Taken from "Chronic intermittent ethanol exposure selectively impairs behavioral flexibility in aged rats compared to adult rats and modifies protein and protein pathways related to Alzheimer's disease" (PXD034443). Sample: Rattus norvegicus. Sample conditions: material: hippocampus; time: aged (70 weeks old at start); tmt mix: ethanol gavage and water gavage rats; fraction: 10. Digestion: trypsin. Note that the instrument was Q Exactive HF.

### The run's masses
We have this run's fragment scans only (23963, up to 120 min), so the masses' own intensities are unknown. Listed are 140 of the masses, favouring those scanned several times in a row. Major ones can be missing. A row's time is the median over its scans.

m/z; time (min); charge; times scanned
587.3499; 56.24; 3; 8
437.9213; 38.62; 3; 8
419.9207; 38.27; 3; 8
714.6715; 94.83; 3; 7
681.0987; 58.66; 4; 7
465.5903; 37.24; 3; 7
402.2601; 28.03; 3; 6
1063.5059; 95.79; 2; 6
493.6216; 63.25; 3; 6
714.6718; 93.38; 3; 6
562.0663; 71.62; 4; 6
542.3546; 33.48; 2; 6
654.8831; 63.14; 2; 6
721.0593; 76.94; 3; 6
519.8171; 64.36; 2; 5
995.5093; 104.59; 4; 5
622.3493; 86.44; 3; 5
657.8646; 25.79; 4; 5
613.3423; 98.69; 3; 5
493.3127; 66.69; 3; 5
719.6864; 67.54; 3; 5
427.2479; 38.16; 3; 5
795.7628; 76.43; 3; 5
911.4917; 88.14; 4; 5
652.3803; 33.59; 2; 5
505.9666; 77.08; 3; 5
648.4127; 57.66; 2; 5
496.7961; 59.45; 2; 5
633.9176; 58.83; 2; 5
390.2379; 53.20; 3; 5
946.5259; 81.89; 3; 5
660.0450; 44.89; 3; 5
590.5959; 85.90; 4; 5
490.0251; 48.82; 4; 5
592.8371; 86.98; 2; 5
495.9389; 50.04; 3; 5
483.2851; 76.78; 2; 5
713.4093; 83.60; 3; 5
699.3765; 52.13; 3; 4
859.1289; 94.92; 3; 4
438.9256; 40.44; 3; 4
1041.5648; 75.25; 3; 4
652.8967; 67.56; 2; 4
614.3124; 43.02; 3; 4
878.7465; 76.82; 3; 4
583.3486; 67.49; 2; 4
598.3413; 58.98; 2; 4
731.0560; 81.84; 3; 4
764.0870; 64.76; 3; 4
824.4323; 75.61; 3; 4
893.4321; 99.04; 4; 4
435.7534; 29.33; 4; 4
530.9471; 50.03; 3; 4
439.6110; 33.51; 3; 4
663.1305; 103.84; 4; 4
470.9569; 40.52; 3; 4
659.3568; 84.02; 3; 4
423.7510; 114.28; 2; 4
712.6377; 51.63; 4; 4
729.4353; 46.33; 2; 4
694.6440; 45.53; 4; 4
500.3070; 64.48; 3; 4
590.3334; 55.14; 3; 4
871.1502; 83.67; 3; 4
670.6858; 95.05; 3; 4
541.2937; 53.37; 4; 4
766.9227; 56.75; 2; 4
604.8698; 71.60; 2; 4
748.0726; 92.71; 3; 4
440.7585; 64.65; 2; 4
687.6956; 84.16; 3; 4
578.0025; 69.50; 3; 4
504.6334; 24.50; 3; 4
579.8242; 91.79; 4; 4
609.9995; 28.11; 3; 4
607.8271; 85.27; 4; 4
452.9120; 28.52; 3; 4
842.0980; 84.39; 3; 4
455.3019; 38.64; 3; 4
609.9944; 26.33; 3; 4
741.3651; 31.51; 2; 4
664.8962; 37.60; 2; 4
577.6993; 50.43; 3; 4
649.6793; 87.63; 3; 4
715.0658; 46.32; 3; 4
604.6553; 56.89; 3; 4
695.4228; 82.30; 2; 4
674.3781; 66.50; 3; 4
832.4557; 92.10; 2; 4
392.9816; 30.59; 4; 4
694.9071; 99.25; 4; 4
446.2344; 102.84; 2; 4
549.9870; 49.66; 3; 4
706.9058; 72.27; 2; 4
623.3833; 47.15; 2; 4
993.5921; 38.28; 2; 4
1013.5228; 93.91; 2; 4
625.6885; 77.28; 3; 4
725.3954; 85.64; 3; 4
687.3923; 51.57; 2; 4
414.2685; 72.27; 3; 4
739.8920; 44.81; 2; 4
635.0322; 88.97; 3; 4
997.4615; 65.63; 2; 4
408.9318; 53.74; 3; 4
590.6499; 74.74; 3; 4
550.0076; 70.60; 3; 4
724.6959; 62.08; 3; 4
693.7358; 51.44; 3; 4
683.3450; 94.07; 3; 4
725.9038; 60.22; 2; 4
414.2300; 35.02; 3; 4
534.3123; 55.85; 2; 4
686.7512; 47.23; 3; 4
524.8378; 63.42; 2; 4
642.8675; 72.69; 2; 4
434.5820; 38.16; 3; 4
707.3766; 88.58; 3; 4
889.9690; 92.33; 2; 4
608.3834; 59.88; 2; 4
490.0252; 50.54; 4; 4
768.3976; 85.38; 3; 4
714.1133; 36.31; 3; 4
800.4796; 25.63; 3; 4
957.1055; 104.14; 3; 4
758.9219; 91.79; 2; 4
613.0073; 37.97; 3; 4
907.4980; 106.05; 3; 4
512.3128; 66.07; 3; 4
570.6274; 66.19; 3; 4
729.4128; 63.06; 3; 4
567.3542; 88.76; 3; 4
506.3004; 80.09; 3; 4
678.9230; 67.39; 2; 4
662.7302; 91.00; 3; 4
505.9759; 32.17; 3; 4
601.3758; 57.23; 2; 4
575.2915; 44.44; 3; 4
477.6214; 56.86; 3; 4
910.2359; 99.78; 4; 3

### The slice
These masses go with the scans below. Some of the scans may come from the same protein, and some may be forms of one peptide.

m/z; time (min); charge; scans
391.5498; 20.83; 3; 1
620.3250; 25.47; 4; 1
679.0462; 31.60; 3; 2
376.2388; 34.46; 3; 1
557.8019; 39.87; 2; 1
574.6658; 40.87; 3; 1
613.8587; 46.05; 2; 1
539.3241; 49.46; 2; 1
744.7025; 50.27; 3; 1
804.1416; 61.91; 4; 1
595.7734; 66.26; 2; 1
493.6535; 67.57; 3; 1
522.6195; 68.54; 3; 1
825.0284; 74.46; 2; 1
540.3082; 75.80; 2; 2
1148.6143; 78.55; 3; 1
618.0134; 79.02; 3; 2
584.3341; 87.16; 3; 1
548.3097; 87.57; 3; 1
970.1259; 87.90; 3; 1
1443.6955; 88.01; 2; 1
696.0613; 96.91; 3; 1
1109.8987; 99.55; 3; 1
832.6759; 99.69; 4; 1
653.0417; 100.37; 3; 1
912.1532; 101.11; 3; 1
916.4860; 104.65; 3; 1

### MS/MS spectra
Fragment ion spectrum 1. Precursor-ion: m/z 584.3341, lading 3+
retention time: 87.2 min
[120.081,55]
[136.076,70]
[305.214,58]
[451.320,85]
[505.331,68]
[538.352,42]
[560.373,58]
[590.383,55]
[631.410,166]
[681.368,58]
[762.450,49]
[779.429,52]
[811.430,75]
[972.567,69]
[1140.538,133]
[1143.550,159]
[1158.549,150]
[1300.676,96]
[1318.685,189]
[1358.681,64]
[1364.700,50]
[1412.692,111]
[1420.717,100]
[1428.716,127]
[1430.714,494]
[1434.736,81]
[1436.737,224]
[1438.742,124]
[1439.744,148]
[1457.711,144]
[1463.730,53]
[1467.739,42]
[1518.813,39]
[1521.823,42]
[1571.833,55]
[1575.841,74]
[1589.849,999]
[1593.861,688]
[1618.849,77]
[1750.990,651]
Labelled peaks: none
Proposed sequence: no confident match

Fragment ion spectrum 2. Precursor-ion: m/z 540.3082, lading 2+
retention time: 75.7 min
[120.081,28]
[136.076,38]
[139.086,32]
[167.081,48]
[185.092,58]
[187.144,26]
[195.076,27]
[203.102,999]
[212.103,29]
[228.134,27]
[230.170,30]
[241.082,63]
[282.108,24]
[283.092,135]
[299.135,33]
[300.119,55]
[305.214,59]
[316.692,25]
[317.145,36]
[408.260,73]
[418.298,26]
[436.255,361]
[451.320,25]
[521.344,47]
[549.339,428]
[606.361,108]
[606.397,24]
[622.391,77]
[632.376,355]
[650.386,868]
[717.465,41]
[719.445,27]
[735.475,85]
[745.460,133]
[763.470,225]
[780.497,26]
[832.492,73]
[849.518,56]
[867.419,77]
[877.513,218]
Labelled peaks: 185.092 y2-H2O, 203.102 y2, 212.103 internal NP, 228.134 internal IN, 299.135 y3-H2O, 300.119 y3-NH3, 305.214 intact tag, 317.145 y3, 408.260 a1, 436.255 b1, 521.344 a2, 549.339 b2, 622.391 a3, 632.376 b3-H2O, 650.386 b3, 735.475 a4, 745.460 b4-H2O, 763.470 b4, 849.518 a5, 877.513 b5
Proposed sequence: [TMTpro]-MLTINPS, strong
Protein: Calcium/calmodulin-dependent protein kinase type II subunit alpha (Camk2a, P11275)

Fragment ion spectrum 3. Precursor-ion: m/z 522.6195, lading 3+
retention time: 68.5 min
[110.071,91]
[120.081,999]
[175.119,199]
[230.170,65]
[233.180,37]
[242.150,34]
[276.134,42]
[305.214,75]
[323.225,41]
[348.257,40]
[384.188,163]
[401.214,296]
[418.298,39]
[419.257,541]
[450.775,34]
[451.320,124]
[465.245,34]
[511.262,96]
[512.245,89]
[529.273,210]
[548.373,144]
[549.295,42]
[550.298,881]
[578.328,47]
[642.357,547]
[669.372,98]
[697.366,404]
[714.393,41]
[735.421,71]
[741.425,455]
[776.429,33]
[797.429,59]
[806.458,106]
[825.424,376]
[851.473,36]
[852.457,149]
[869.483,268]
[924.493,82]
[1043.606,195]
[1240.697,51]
Labelled peaks: 120.081 imm. F, 175.119 y1, 242.150 internal IQ, 276.134 internal FQ, 305.214 intact tag, 384.188 y3-NH3, 401.214 y3, 419.257 b1, 511.262 y4-H2O, 512.245 y4-NH3, 529.273 y4, 550.298 b2, 642.357 y5, 669.372 a3, 697.366 b3, 741.425 y6, 797.429 a4, 825.424 b4, 851.473 y7-H2O, 852.457 y7-NH3, 869.483 y7, 924.493 b5
Proposed sequence: [TMTpro]-NMFQVIQPER, very strong
Protein: Ras GTPase-activating protein 3 (Rasa3, Q9QYJ2)

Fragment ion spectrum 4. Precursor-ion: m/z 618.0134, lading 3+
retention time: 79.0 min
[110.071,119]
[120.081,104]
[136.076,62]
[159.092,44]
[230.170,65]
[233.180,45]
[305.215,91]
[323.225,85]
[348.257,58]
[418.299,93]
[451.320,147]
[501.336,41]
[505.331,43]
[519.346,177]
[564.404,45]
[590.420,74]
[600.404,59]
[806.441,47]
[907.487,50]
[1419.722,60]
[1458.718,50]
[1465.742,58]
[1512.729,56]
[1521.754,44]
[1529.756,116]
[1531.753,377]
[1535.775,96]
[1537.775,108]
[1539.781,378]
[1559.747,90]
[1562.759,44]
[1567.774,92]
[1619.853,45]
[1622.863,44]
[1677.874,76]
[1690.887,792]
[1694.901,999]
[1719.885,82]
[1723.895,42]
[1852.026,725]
Labelled peaks: 120.081 imm. F, 305.215 intact tag, 451.320 y1, 505.331 y6^2, 564.404 y2, 1852.026 precursor
Proposed sequence: [TMTpro]-QMEQVAQFLK[TMTpro] plus a sodium ion in place of a proton (+21.982 Da), site not determined, very weak
Protein: Transgelin (Tagln, P31232), if the peptide is right

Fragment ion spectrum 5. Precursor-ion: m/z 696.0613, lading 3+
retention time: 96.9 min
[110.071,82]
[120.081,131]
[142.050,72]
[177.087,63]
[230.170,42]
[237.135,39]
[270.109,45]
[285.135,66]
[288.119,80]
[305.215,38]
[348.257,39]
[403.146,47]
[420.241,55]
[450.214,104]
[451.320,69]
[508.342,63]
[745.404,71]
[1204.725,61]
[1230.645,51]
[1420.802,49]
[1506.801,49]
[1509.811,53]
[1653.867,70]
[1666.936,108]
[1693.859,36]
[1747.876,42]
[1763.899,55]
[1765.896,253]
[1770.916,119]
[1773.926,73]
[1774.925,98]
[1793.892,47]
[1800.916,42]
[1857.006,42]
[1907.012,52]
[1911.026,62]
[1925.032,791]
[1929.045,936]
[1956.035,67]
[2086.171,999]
Labelled peaks: none
Proposed sequence: no reliable match

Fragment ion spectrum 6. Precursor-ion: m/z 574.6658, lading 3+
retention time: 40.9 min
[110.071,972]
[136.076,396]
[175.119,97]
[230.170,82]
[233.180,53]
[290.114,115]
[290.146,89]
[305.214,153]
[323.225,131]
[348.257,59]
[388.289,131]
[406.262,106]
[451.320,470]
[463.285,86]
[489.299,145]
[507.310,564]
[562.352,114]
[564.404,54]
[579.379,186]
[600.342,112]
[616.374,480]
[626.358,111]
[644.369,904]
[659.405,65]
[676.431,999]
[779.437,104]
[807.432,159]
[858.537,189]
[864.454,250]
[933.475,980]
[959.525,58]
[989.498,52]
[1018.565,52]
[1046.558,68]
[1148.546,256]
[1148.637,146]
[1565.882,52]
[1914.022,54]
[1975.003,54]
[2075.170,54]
Labelled peaks: 110.071 imm. H, 136.076 imm. Y, 290.114 internal YGS[Dehydrated], 305.214 intact tag, 406.262 b1, 451.320 y1, 489.299 b2-H2O, 507.310 b2, 562.352 y2-NH3, 579.379 y2, 616.374 a3, 626.358 b3-H2O, 644.369 b3, 659.405 y3-NH3, 676.431 y3, 779.437 a4, 807.432 b4, 858.537 y5, 864.454 b5, 933.475 b6, 1018.565 a7, 1046.558 b7
Proposed sequence: [TMTpro]-TTHYGS[Dehydrated]LPQK[TMTpro], strong
Protein: Myelin basic protein (Mbp, P02688)

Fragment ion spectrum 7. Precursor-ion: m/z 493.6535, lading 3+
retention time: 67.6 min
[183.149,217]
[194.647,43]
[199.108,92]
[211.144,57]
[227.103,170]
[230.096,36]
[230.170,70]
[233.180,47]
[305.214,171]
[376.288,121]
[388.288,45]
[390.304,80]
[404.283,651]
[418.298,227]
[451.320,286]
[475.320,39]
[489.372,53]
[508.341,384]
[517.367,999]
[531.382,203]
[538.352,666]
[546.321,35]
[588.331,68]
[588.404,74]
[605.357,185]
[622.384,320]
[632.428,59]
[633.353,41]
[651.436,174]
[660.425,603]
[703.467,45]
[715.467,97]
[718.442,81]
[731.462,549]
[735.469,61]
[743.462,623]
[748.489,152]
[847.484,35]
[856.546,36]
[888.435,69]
Labelled peaks: 305.214 intact tag, 390.304 a1, 418.298 b1, 451.320 y1, 531.382 b2, 538.352 y2, 632.428 a3, 651.436 y3, 660.425 b3, 703.467 a4, 731.462 b4, 748.489 y4
Proposed sequence: [TMTpro]-IIEAPISK[TMTpro], very strong
Protein: High mobility group nucleosome-binding domain-containing protein 5 (Hmgn5, B4F777)
Further peaks fit a co-eluting peptide: [TMTpro]-VIPELNGK[TMTpro]/3 at m/z 493.31, with 508.341 y2, 517.367 b2, 622.384 y3, 735.469 y4, 743.462 b4, 856.546 b5

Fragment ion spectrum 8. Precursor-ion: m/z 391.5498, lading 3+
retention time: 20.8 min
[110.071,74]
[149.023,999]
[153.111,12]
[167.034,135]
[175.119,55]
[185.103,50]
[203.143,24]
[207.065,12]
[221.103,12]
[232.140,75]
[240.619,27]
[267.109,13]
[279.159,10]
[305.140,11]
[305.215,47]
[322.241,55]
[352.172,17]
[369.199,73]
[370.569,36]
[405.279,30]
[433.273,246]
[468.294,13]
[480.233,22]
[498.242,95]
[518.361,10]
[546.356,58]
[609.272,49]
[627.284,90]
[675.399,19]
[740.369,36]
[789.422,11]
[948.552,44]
Labelled peaks: 110.071 imm. H, 175.119 y1, 185.103 y3^2, 232.140 y2, 240.619 y4-H2O^2, 267.109 internal EH, 305.140 y5-H2O^2, 305.215 intact tag, 352.172 y3-NH3, 369.199 y3, 405.279 a1, 433.273 b1, 480.233 y4-H2O, 498.242 y4, 518.361 a2, 546.356 b2, 609.272 y5-H2O, 627.284 y5, 675.399 b3, 740.369 y6
Proposed sequence: [TMTpro]-QIEEHGR, very strong
Protein: G protein-regulated inducer of neurite outgrowth 1 (Gprin1, A0A8I6AJM0)

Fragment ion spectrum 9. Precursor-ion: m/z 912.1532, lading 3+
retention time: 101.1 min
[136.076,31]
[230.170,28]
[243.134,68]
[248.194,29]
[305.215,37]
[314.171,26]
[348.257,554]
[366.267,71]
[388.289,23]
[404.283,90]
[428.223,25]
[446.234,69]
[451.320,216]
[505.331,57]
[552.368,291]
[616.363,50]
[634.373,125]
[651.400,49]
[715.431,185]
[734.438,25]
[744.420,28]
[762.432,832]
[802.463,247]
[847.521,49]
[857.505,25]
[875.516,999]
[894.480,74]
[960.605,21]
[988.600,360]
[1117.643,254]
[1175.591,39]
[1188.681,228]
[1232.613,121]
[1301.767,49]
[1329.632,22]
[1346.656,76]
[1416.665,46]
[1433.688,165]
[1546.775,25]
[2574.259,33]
Labelled peaks: 136.076 imm. Y, 243.134 internal IE, 305.215 intact tag, 314.171 internal IEA, 404.283 b1, 451.320 y1, 505.331 b2, 552.368 y2, 616.363 b3-H2O, 634.373 b3, 715.431 y3, 734.438 a4, 744.420 b4-H2O, 762.432 b4, 802.463 y4, 847.521 a5, 857.505 b5-H2O, 875.516 b5, 960.605 a6, 988.600 b6, 1117.643 b7, 1175.591 y7, 1188.681 b8, 1232.613 y8, 1301.767 b9, 1329.632 y9-NH3, 1346.656 y9, 1416.665 y10-NH3, 1433.688 y10, 1546.775 y11
Proposed sequence: [TMTpro]-VTEQLIEAISNGD[Dehydrated]FESYTK[TMTpro], weak; or [TMTpro]-VTEQLIEAISNGDFE[Dehydrated]SYTK[TMTpro], very weak
Protein: Calcium/calmodulin-dependent protein kinase type II subunit alpha (Camk2a, P11275)

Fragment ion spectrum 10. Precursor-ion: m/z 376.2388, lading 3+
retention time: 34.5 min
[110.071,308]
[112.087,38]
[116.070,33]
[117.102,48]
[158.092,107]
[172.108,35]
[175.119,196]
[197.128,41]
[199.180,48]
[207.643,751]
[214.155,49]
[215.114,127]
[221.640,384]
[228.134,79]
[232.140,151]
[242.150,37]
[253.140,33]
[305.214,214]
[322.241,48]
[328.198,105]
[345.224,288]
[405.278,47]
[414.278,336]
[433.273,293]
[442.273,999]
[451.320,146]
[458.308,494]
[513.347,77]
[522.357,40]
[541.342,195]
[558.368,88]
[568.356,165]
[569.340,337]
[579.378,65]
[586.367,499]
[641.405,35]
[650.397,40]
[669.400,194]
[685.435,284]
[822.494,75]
Labelled peaks: 110.071 imm. H, 112.087 imm. R-NH3, 158.092 y1-NH3, 175.119 y1, 214.155 internal QL-CO, 215.114 y2-NH3, 221.640 b1^2, 228.134 internal VQ, 232.140 y2, 242.150 internal QL, 305.214 intact tag, 328.198 y3-NH3, 345.224 y3, 414.278 a1, 442.273 b1, 458.308 y4, 513.347 a2, 541.342 b2, 569.340 y5-NH3, 586.367 y5, 641.405 a3, 669.400 b3, 685.435 y6
Proposed sequence: [TMTpro]-HVQLLGR, very strong
Protein: Cytoplasmic FMR1-interacting protein (Cyfip2, A0A0G2JT63)

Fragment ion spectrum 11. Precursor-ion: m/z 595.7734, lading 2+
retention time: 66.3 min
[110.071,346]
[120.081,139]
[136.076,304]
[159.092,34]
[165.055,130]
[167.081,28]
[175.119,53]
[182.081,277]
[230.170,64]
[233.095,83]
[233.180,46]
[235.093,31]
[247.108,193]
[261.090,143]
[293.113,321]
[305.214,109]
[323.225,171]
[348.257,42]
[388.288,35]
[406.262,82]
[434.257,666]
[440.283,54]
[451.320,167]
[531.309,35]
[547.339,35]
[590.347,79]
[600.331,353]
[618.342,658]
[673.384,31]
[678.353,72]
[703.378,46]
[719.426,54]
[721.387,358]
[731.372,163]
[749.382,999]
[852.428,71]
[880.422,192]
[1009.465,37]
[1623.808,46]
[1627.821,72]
Labelled peaks: 136.076 imm. Y, 182.081 y1, 233.095 internal ME-CO, 261.090 internal ME, 293.113 y2-H2O, 305.214 intact tag, 406.262 a1, 434.257 b1, 531.309 b2, 590.347 a3, 600.331 b3-H2O, 618.342 b3, 721.387 a4, 731.372 b4-H2O, 749.382 b4, 852.428 a5, 880.422 b5, 1009.465 b6
Proposed sequence: [TMTpro]-EPSMMEY, very strong
Protein: Cytoplasmic FMR1-interacting protein (Cyfip2, A0A0G2JT63)

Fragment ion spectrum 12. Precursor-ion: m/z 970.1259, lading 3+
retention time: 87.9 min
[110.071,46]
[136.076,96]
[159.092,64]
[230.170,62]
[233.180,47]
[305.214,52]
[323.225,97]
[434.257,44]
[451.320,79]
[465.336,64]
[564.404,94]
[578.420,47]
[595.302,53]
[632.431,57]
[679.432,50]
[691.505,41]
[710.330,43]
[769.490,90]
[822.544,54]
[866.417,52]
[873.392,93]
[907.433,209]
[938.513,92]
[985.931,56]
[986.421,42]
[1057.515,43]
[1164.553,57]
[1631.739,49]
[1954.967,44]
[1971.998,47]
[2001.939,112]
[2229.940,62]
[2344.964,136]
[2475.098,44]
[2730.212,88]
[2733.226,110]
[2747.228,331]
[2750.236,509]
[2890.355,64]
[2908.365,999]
Labelled peaks: 136.076 imm. Y, 159.092 imm. W, 305.214 intact tag, 434.257 b1, 451.320 y1, 564.404 y2, 679.432 y3, 907.433 b6, 938.513 y6, 1164.553 b8, 1631.739 y11, 2001.939 y14, 2229.940 b17, 2344.964 b18, 2475.098 y19, 2908.365 precursor
Proposed sequence: [TMTpro]-EESAADWALYTYEDGSDDLK[TMTpro] + a sodium ion in place of a proton (+21.982 Da) (site open), weak
Protein: Drebrin (Dbn1, Q07266), if the peptide is right

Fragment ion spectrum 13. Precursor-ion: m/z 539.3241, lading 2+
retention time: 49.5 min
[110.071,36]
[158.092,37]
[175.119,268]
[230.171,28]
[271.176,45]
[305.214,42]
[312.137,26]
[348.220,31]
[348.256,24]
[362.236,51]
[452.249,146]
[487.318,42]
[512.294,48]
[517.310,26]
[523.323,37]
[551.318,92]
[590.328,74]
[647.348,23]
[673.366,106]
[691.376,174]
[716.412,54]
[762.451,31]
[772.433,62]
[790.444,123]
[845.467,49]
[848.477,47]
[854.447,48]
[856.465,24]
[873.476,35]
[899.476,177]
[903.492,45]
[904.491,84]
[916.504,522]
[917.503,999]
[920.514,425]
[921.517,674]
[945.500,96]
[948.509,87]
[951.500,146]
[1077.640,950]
Labelled peaks: 158.092 y1-NH3, 175.119 y1, 271.176 y2-NH3, 305.214 intact tag, 362.236 b1, 590.328 b3, 673.366 b4-H2O, 691.376 b4, 716.412 y6, 762.451 a5, 772.433 b5-H2O, 790.444 b5, 1077.640 precursor
Proposed sequence: [TMTpro]-GPMTVLR, very strong
Protein: Gamma-aminobutyric acid receptor subunit alpha-1 (Gabra1, P62813)

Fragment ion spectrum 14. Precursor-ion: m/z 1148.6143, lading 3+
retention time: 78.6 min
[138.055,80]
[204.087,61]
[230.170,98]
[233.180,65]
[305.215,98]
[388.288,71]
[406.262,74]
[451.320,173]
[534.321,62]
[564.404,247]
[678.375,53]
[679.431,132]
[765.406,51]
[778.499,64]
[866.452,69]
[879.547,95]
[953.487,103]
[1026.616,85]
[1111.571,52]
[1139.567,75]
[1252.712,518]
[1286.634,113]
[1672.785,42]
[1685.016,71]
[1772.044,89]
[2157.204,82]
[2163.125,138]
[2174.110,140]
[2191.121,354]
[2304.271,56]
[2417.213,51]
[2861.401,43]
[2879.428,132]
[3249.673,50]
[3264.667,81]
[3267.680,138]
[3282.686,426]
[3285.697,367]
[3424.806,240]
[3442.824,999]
Labelled peaks: 305.215 intact tag, 406.262 b1, 451.320 y1, 534.321 b2, 564.404 y2, 678.375 b4, 679.431 y3, 765.406 b5, 778.499 y4, 866.452 b6, 879.547 y5, 953.487 b7, 1026.616 y6, 1111.571 a8, 1139.567 b8, 1252.712 y8, 1286.634 b9, 1672.785 b13, 1685.016 y9, 1772.044 y10, 2174.110 b15-H2O
Proposed sequence: [TMTpro]-TQGSSTSWFGSNQSK[TMTpro]PEFTVDLK[TMTpro], very strong
Protein: Rho GTPase-activating protein 12 (Arhgap12, A0A8I6AN18)

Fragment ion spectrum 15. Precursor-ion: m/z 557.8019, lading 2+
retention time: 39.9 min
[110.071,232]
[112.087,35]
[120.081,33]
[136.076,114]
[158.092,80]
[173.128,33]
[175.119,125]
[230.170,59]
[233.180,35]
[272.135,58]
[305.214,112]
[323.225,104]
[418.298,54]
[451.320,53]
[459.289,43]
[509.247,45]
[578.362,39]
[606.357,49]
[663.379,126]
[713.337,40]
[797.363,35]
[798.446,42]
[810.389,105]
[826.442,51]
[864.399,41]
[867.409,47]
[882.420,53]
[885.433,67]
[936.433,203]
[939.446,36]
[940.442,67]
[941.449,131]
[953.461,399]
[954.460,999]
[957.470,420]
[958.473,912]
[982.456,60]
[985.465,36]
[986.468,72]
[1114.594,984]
Labelled peaks: 112.087 imm. R-NH3, 120.081 imm. F, 136.076 imm. Y, 158.092 y1-NH3, 175.119 y1, 272.135 y3-NH3, 305.214 intact tag, 459.289 b2, 509.247 y5, 578.362 a3, 606.357 b3, 663.379 b4, 713.337 y7, 798.446 a5, 826.442 b5, 1114.594 precursor
Proposed sequence: [TMTpro]-PGFGYGGR, strong
Protein: Myelin basic protein (Mbp, P02688)

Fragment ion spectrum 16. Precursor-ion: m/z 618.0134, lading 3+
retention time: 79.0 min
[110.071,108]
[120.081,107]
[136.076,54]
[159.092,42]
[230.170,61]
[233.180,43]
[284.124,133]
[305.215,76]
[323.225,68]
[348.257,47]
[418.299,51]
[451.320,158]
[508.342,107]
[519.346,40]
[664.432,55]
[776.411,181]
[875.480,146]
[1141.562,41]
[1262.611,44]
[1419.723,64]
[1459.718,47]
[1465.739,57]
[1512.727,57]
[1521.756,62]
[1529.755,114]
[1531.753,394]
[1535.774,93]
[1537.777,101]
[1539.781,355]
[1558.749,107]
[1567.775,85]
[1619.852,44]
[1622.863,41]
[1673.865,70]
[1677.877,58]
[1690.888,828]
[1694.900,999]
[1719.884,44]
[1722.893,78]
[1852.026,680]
Labelled peaks: 120.081 imm. F, 305.215 intact tag, 451.320 y1, 1141.562 b7, 1852.026 precursor
Proposed sequence: [TMTpro]-QMEQVAQFLK[TMTpro] + a sodium ion in place of a proton (+21.982 Da) (site open), very weak
Protein: Transgelin (Tagln, P31232), if the peptide is right

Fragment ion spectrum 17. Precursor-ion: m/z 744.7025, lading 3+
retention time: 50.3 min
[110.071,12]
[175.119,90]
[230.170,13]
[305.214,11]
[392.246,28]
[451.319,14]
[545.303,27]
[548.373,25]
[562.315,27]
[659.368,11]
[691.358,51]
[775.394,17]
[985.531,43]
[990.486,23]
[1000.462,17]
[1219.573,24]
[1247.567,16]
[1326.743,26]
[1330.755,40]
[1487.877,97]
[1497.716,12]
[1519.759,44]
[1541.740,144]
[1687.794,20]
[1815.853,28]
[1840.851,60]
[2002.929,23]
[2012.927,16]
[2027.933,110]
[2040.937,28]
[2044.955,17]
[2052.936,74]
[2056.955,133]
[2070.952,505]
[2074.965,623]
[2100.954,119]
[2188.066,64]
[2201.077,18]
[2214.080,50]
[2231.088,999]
Labelled peaks: 175.119 y1, 305.214 intact tag, 392.246 b1, 545.303 y4, 775.394 y6, 985.531 y8, 1219.573 a10, 1247.567 b10, 1519.759 y14, 1687.794 b14, 1815.853 b15, 1840.851 y17, 2040.937 b17-NH3
Proposed sequence: [TMTpro]-SPSDSSTASTPITEQIER plus a sodium ion in place of a proton (+21.982 Da), site not determined, weak
Protein: Drebrin (Dbn1, Q07266), if the peptide is right

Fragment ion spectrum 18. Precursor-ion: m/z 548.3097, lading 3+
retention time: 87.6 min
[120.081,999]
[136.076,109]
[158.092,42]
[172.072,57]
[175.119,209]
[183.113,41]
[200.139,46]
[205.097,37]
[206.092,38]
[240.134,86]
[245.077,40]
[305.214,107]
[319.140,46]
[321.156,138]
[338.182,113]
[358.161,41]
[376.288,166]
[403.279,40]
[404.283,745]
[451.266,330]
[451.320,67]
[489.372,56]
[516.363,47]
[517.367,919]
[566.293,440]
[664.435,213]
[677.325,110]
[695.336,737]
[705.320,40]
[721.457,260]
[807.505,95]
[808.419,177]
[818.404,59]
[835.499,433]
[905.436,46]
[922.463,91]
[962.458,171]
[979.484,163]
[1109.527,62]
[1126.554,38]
Labelled peaks: 120.081 imm. F, 136.076 imm. Y, 158.092 y1-NH3, 172.072 internal GN, 175.119 y1, 205.097 internal FG, 245.077 internal ED, 305.214 intact tag, 319.140 internal FGN, 321.156 y2-NH3, 338.182 y2, 358.161 internal IED, 376.288 a1, 404.283 b1, 451.266 y3, 489.372 a2, 517.367 b2, 566.293 y4, 664.435 b3, 677.325 y5-H2O, 695.336 y5, 721.457 b4, 807.505 a5, 808.419 y6, 835.499 b5, 905.436 y7-NH3, 922.463 y7, 962.458 y8-NH3, 979.484 y8, 1109.527 y9-NH3, 1126.554 y9
Proposed sequence: [TMTpro]-VIFGNIEDIYR, very strong
Protein: Rho guanine nucleotide exchange factor 9 (Arhgef9, Q9QX73)

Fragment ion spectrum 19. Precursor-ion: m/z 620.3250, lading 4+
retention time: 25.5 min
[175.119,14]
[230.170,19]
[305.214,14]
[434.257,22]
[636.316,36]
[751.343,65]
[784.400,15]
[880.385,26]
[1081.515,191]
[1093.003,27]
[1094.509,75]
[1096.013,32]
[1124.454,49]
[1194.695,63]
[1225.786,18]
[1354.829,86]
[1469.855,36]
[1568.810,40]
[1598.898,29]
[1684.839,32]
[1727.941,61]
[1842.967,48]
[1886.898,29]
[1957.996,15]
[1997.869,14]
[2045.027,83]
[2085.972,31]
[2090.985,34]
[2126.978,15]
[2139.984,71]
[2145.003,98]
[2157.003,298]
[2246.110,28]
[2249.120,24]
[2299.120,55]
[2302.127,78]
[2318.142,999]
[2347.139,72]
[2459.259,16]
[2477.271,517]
Labelled peaks: 175.119 y1, 305.214 intact tag, 434.257 b1, 636.316 b3, 751.343 b4, 880.385 b5, 1124.454 b7, 1225.786 y5, 1354.829 y6, 1469.855 y7, 1598.898 y8, 1727.941 y9, 1842.967 y10, 1957.996 y11, 2045.027 y12
Proposed sequence: [TMTpro]-ESDDEEDEEK[TMTpro]K[TMTpro]GR, very strong
Protein: Transmembrane protein 132B (Tmem132b, A0A0G2K3D9)

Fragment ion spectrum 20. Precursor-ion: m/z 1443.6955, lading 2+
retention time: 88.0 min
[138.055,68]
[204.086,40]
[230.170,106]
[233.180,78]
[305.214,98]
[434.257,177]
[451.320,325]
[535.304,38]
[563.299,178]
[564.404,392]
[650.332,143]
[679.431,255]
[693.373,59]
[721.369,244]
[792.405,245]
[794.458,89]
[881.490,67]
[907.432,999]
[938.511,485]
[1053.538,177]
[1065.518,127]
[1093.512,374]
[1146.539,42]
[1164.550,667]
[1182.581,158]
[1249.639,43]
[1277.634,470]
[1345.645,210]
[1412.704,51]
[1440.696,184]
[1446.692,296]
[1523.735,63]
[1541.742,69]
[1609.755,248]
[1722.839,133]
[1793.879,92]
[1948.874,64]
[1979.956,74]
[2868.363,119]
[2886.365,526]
Labelled peaks: 305.214 intact tag, 434.257 b1, 451.320 y1, 535.304 a2, 563.299 b2, 564.404 y2, 650.332 b3, 679.431 y3, 693.373 a4, 721.369 b4, 792.405 b5, 794.458 y4, 881.490 y5, 907.432 b6, 938.511 y6, 1053.538 y7, 1065.518 a7, 1093.512 b7, 1146.539 b8-H2O, 1164.550 b8, 1182.581 y8, 1249.639 a9, 1277.634 b9, 1345.645 y9, 1412.704 a10, 1440.696 b10, 1446.692 y10, 1523.735 b11-H2O, 1541.742 b11, 1609.755 y11, 1722.839 y12, 1793.879 y13, 1948.874 b14, 1979.956 y14, 2886.365 precursor
Proposed sequence: [TMTpro]-EESAADWALYTYEDGSDDLK[TMTpro], very strong
Protein: Drebrin (Dbn1, Q07266)

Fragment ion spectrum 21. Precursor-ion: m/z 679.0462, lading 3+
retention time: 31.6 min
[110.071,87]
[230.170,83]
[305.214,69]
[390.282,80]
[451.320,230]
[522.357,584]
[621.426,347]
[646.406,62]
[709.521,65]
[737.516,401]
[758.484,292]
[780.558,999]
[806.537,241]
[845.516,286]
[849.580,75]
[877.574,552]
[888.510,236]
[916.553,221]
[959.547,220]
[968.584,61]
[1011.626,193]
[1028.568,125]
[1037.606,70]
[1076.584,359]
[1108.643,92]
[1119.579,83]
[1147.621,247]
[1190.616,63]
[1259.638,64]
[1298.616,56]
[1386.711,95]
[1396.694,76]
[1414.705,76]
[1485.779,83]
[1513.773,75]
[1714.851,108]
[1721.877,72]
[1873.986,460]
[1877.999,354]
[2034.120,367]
Labelled peaks: 110.071 imm. H, 305.214 intact tag, 451.320 y1, 522.357 y2, 621.426 y3, 709.521 a1, 737.516 b1, 758.484 y4, 845.516 y5, 888.510 b2, 916.553 y6, 959.547 b3, 1076.584 y7, 1119.579 b4, 1147.621 y8, 1190.616 b5, 1259.638 b6-H2O, 1298.616 y9, 1386.711 a7, 1396.694 b7-H2O, 1414.705 b7, 1485.779 a8, 1513.773 b8
Proposed sequence: [TMTpro]-K[TMTpro]C[Trioxidation]AC[Carbamidomethyl]ASHVAK[TMTpro], strong
Protein: Drebrin (Dbn1, Q07266)

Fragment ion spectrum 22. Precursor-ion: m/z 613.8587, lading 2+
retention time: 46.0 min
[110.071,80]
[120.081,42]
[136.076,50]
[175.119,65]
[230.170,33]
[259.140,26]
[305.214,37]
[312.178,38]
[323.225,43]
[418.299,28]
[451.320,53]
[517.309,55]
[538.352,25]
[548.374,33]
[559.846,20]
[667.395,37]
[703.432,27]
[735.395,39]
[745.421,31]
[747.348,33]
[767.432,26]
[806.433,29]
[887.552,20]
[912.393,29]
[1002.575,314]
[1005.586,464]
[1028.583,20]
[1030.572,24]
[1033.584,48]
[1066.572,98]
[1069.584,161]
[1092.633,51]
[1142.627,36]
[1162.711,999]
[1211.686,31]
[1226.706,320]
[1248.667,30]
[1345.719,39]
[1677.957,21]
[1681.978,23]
Labelled peaks: 175.119 y1, 259.140 y2-NH3, 305.214 intact tag, 418.299 b1, 703.432 b4-CH4SO, 745.421 y7-CH4SO, 767.432 b4, 887.552 b6-CH4SO, 1226.706 precursor
Proposed sequence: [TMTpro]-LTTM[Oxidation]LATR, weak
Protein: Calcium/calmodulin-dependent protein kinase type II subunit alpha (Camk2a, P11275) (or a close relative), if the peptide is right

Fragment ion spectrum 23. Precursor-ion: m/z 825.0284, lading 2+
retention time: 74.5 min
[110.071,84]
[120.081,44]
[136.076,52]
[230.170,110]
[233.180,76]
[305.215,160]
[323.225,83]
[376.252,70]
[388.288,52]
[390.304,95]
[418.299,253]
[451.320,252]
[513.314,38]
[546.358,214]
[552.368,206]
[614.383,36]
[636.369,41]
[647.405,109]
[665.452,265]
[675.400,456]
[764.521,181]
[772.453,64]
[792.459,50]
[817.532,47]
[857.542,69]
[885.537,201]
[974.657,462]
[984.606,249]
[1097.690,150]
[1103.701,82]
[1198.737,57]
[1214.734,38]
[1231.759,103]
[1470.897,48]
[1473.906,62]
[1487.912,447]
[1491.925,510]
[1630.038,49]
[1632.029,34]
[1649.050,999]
Labelled peaks: 305.215 intact tag, 390.304 a1, 418.299 b1, 451.320 y1, 546.358 b2, 552.368 y2, 647.405 a3, 665.452 y3, 675.400 b3, 764.521 y4, 772.453 b4, 857.542 a5, 885.537 b5, 974.657 y6, 984.606 b6, 1097.690 b7, 1103.701 y7, 1198.737 b8, 1214.734 y8-NH3, 1231.759 y8, 1649.050 precursor
Proposed sequence: [TMTpro]-LQEPIVLTK[TMTpro], very strong
Protein: Rho GTPase-activating protein 12 (Arhgap12, A0A8I6AN18)

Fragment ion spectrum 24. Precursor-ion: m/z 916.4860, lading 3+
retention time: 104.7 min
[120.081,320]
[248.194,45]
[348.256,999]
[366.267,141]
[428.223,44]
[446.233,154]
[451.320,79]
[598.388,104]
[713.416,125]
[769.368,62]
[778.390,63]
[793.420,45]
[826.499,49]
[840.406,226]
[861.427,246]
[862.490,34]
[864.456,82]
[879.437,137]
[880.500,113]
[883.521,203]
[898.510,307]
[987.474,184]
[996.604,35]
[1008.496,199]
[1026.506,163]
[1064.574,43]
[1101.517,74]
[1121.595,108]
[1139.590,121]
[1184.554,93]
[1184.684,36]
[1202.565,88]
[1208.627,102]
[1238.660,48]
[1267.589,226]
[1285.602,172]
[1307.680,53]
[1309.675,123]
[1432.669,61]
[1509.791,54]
Labelled peaks: 120.081 imm. F, 778.390 b5, 793.420 y6, 861.427 b6-H2O, 864.456 y7, 879.437 b6, 1008.496 b7-H2O, 1026.506 b7, 1064.574 y9, 1121.595 y10, 1139.590 b8, 1208.627 y11, 1238.660 b9, 1307.680 b10-H2O, 1309.675 y12, 1509.791 y14
Proposed sequence: [TMTpro]-EGDTATFLVSLTSGSLAEQFTLR, very strong
Protein: Transmembrane protein 132B (Tmem132b, A0A0G2K3D9)

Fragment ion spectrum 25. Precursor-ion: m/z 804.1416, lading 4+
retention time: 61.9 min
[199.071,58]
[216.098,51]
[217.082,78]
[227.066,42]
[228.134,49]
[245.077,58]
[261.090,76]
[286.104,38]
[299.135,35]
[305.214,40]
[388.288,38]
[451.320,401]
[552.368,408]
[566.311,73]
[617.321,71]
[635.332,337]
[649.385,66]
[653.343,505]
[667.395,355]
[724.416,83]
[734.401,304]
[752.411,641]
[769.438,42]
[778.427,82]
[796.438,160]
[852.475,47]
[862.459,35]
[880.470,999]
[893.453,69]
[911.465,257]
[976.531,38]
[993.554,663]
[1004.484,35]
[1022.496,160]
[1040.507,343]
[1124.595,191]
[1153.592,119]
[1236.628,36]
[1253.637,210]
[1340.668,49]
Labelled peaks: 199.071 internal ES-H2O, 216.098 internal TN, 217.082 internal ES, 227.066 internal ED-H2O, 228.134 internal VQ, 245.077 internal ED, 261.090 internal ME, 305.214 intact tag, 451.320 y1, 552.368 y2, 566.311 b3, 635.332 b4-H2O, 649.385 y3-H2O, 653.343 b4, 667.395 y3, 724.416 a5, 734.401 b5-H2O, 752.411 b5, 778.427 y4-H2O, 796.438 y4, 852.475 a6, 862.459 b6-H2O, 880.470 b6, 893.453 y5-H2O, 911.465 y5, 976.531 b7-NH3, 993.554 b7, 1022.496 y6-H2O, 1040.507 y6, 1124.595 b8, 1153.592 y7, 1253.637 b9, 1340.668 b10
Proposed sequence: [TMTpro]-SSSSVQLMESSESTNTTIEDEDTK[TMTpro], very strong
Protein: a variant or close relative of Calcium/calmodulin-dependent protein kinase type II subunit alpha (Camk2a, P11275)

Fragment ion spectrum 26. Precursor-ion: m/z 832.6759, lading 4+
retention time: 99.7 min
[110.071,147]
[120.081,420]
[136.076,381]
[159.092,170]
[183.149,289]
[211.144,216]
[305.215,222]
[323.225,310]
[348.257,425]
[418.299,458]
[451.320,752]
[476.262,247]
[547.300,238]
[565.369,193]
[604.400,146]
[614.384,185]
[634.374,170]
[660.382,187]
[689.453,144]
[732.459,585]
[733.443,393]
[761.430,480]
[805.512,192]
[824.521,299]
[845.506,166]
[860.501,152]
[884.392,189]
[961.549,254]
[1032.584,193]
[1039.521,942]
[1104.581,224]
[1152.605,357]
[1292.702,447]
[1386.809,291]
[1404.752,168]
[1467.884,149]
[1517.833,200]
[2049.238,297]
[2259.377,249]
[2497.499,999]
Labelled peaks: 120.081 imm. F, 136.076 imm. Y, 305.215 intact tag, 418.299 b1, 476.262 y4, 547.300 y5, 565.369 b2, 660.382 y6, 761.430 y7, 860.501 y8, 961.549 y9, 1032.584 y10, 1039.521 b6, 1152.605 b7, 1292.702 y12
Proposed sequence: [TMTpro]-IFEC[Carbamidomethyl]QGLPIVNGQC[Carbamidomethyl]DPYATVTLAGPFR, strong
Protein: Ras GTPase-activating protein 3 (Rasa3, Q9QYJ2)

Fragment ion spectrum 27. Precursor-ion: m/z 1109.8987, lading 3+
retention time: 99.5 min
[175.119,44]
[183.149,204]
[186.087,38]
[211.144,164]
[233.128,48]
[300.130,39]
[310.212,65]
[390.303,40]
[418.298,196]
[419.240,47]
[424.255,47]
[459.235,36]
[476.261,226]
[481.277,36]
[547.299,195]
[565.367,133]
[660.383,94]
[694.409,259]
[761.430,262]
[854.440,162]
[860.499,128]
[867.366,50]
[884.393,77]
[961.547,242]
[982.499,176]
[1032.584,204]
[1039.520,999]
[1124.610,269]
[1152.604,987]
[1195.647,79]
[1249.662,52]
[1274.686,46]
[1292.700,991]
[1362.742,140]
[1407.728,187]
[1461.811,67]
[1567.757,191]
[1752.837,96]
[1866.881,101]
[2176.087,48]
Same neutral mass as scan 26, at another charge and at about the same time. The peaks in common include that scan's y4, y5, y6, y7, y8, y9, y10 and y12.
Labelled peaks: 175.119 y1, 183.149 internal LP-CO, 186.087 internal QG, 211.144 internal LP, 300.130 internal NGQ, 310.212 internal PIV, 390.303 a1, 418.298 b1, 419.240 y3, 424.255 internal PIVN, 459.235 y4-NH3, 476.261 y4, 481.277 y9^2, 547.299 y5, 565.367 b2, 660.383 y6, 694.409 b3, 761.430 y7, 854.440 b4, 860.499 y8, 961.547 y9, 982.499 b5, 1032.584 y10, 1039.520 b6, 1124.610 a7, 1152.604 b7, 1195.647 y11, 1249.662 b8, 1274.686 y12-H2O, 1292.700 y12, 1362.742 b9, 1407.728 y13, 1461.811 b10, 1567.757 y14, 1752.837 y16, 1866.881 y17, 2176.087 y20
Proposed sequence: [TMTpro]-IFEC[Carbamidomethyl]QGLPIVNGQC[Carbamidomethyl]DPYATVTLAGPFR, very strong
Protein: Ras GTPase-activating protein 3 (Rasa3, Q9QYJ2)

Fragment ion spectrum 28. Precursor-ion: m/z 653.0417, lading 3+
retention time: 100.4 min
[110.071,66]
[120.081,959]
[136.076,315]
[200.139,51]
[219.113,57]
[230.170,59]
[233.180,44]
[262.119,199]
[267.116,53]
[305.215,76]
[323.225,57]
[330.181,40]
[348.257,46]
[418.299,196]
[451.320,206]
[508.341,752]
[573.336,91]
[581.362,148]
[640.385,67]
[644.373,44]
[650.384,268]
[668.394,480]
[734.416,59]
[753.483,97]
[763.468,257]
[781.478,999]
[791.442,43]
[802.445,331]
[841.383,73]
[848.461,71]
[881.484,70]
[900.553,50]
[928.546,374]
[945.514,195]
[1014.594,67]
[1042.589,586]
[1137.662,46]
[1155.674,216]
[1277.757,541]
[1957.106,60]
Labelled peaks: 120.081 imm. F, 136.076 imm. Y, 262.119 internal FN, 305.215 intact tag, 418.299 b1, 451.320 y1, 508.341 y2, 581.362 b2, 650.384 b3-H2O, 668.394 b3, 753.483 a4, 763.468 b4-H2O, 781.478 b4, 802.445 y4, 900.553 a5, 928.546 b5, 1014.594 a6, 1042.589 b6, 1137.662 b7-H2O, 1155.674 b7, 1957.106 precursor
Proposed sequence: [TMTpro]-IYSLFNLYMGK[TMTpro], very strong
Protein: Ras GTPase-activating protein 3 (Rasa3, Q9QYJ2)

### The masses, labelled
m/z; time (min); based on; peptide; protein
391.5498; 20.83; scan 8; [TMTpro]-QIEEHGR; Gprin1
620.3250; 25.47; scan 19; [TMTpro]-ESDDEEDEEK[TMTpro]K[TMTpro]GR; Tmem132b
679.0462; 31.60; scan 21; [TMTpro]-K[TMTpro]C[Trioxidation]AC[Carbamidomethyl]ASHVAK[TMTpro]; Dbn1
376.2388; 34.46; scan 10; [TMTpro]-HVQLLGR; Cyfip2
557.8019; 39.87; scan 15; [TMTpro]-PGFGYGGR; Mbp
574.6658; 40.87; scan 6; [TMTpro]-TTHYGS[Dehydrated]LPQK[TMTpro]; Mbp
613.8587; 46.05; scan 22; [TMTpro]-LTTM[Oxidation]LATR (uncertain); Camk2a (or a close relative), if the peptide is right
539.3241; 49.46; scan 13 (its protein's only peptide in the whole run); [TMTpro]-GPMTVLR; Gabra1 (rests on one peptide)
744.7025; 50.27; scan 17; [TMTpro]-SPSDSSTASTPITEQIER plus a sodium ion in place of a proton (+21.982 Da), site not determined (only a guess); Dbn1, if the peptide is right
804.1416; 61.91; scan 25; [TMTpro]-SSSSVQLMESSESTNTTIEDEDTK[TMTpro]; a variant or close relative of Camk2a
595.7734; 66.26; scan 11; [TMTpro]-EPSMMEY; Cyfip2
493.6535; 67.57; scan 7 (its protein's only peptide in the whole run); [TMTpro]-IIEAPISK[TMTpro]; Hmgn5 (rests on one peptide)
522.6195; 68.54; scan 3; [TMTpro]-NMFQVIQPER; Rasa3
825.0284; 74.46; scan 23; [TMTpro]-LQEPIVLTK[TMTpro]; Arhgap12
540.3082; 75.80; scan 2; [TMTpro]-MLTINPS; Camk2a
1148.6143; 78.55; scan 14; [TMTpro]-TQGSSTSWFGSNQSK[TMTpro]PEFTVDLK[TMTpro]; Arhgap12
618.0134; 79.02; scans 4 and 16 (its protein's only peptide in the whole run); [TMTpro]-QMEQVAQFLK[TMTpro] and a sodium ion in place of a proton (+21.982 Da), position not fixed by the fragments (only a guess); Tagln, if the peptide is right (rests on one peptide)
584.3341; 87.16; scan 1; unassigned; -
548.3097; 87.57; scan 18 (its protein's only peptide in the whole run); [TMTpro]-VIFGNIEDIYR; Arhgef9 (rests on one peptide)
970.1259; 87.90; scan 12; [TMTpro]-EESAADWALYTYEDGSDDLK[TMTpro], carrying a sodium ion in place of a proton (+21.982 Da) at an undetermined site (only a guess); Dbn1, if the peptide is right
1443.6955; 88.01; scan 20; [TMTpro]-EESAADWALYTYEDGSDDLK[TMTpro]; Dbn1
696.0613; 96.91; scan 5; unassigned; -
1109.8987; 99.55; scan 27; [TMTpro]-IFEC[Carbamidomethyl]QGLPIVNGQC[Carbamidomethyl]DPYATVTLAGPFR; Rasa3
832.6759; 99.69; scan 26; [TMTpro]-IFEC[Carbamidomethyl]QGLPIVNGQC[Carbamidomethyl]DPYATVTLAGPFR; Rasa3
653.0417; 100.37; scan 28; [TMTpro]-IYSLFNLYMGK[TMTpro]; Rasa3
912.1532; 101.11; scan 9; [TMTpro]-VTEQLIEAISNGD[Dehydrated]FESYTK[TMTpro] (site uncertain); Camk2a
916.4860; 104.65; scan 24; [TMTpro]-EGDTATFLVSLTSGSLAEQFTLR; Tmem132b

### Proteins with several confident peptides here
- Scans 2, 9 and 25: 3 peptides of Calcium/calmodulin-dependent protein kinase type II subunit alpha (Camk2a, P11275) or of its close relatives. Scan 22 may belong here too.
- Scans 3, 26, 27 and 28: 3 peptides of Ras GTPase-activating protein 3 (Rasa3, Q9QYJ2). These scans cover residues 151-177, 644-653 and 733-743 of its 834 residues.
- Scans 6 and 15: 2 peptides of Myelin basic protein (Mbp, P02688). These scans cover residues 91-100 and 147-154 of its 195 residues.
- Scans 10 and 11: 2 peptides of Cytoplasmic FMR1-interacting protein (Cyfip2, A0A0G2JT63). These scans cover residues 681-687 and 778-784 of its 1278 residues.
- Scans 14 and 23: 2 peptides of Rho GTPase-activating protein 12 (Arhgap12, A0A8I6AN18). These scans cover residues 408-416 and 500-522 of its 843 residues.
- Scans 19 and 24: 2 peptides of Transmembrane protein 132B (Tmem132b, A0A0G2K3D9). These scans cover residues 296-318 and 550-562 of its 1078 residues.
- Scans 20 and 21: 2 peptides of Drebrin (Dbn1, Q07266). These scans cover residues 23-42 and 95-104 of its 707 residues. Scans 12 and 17 may belong here too.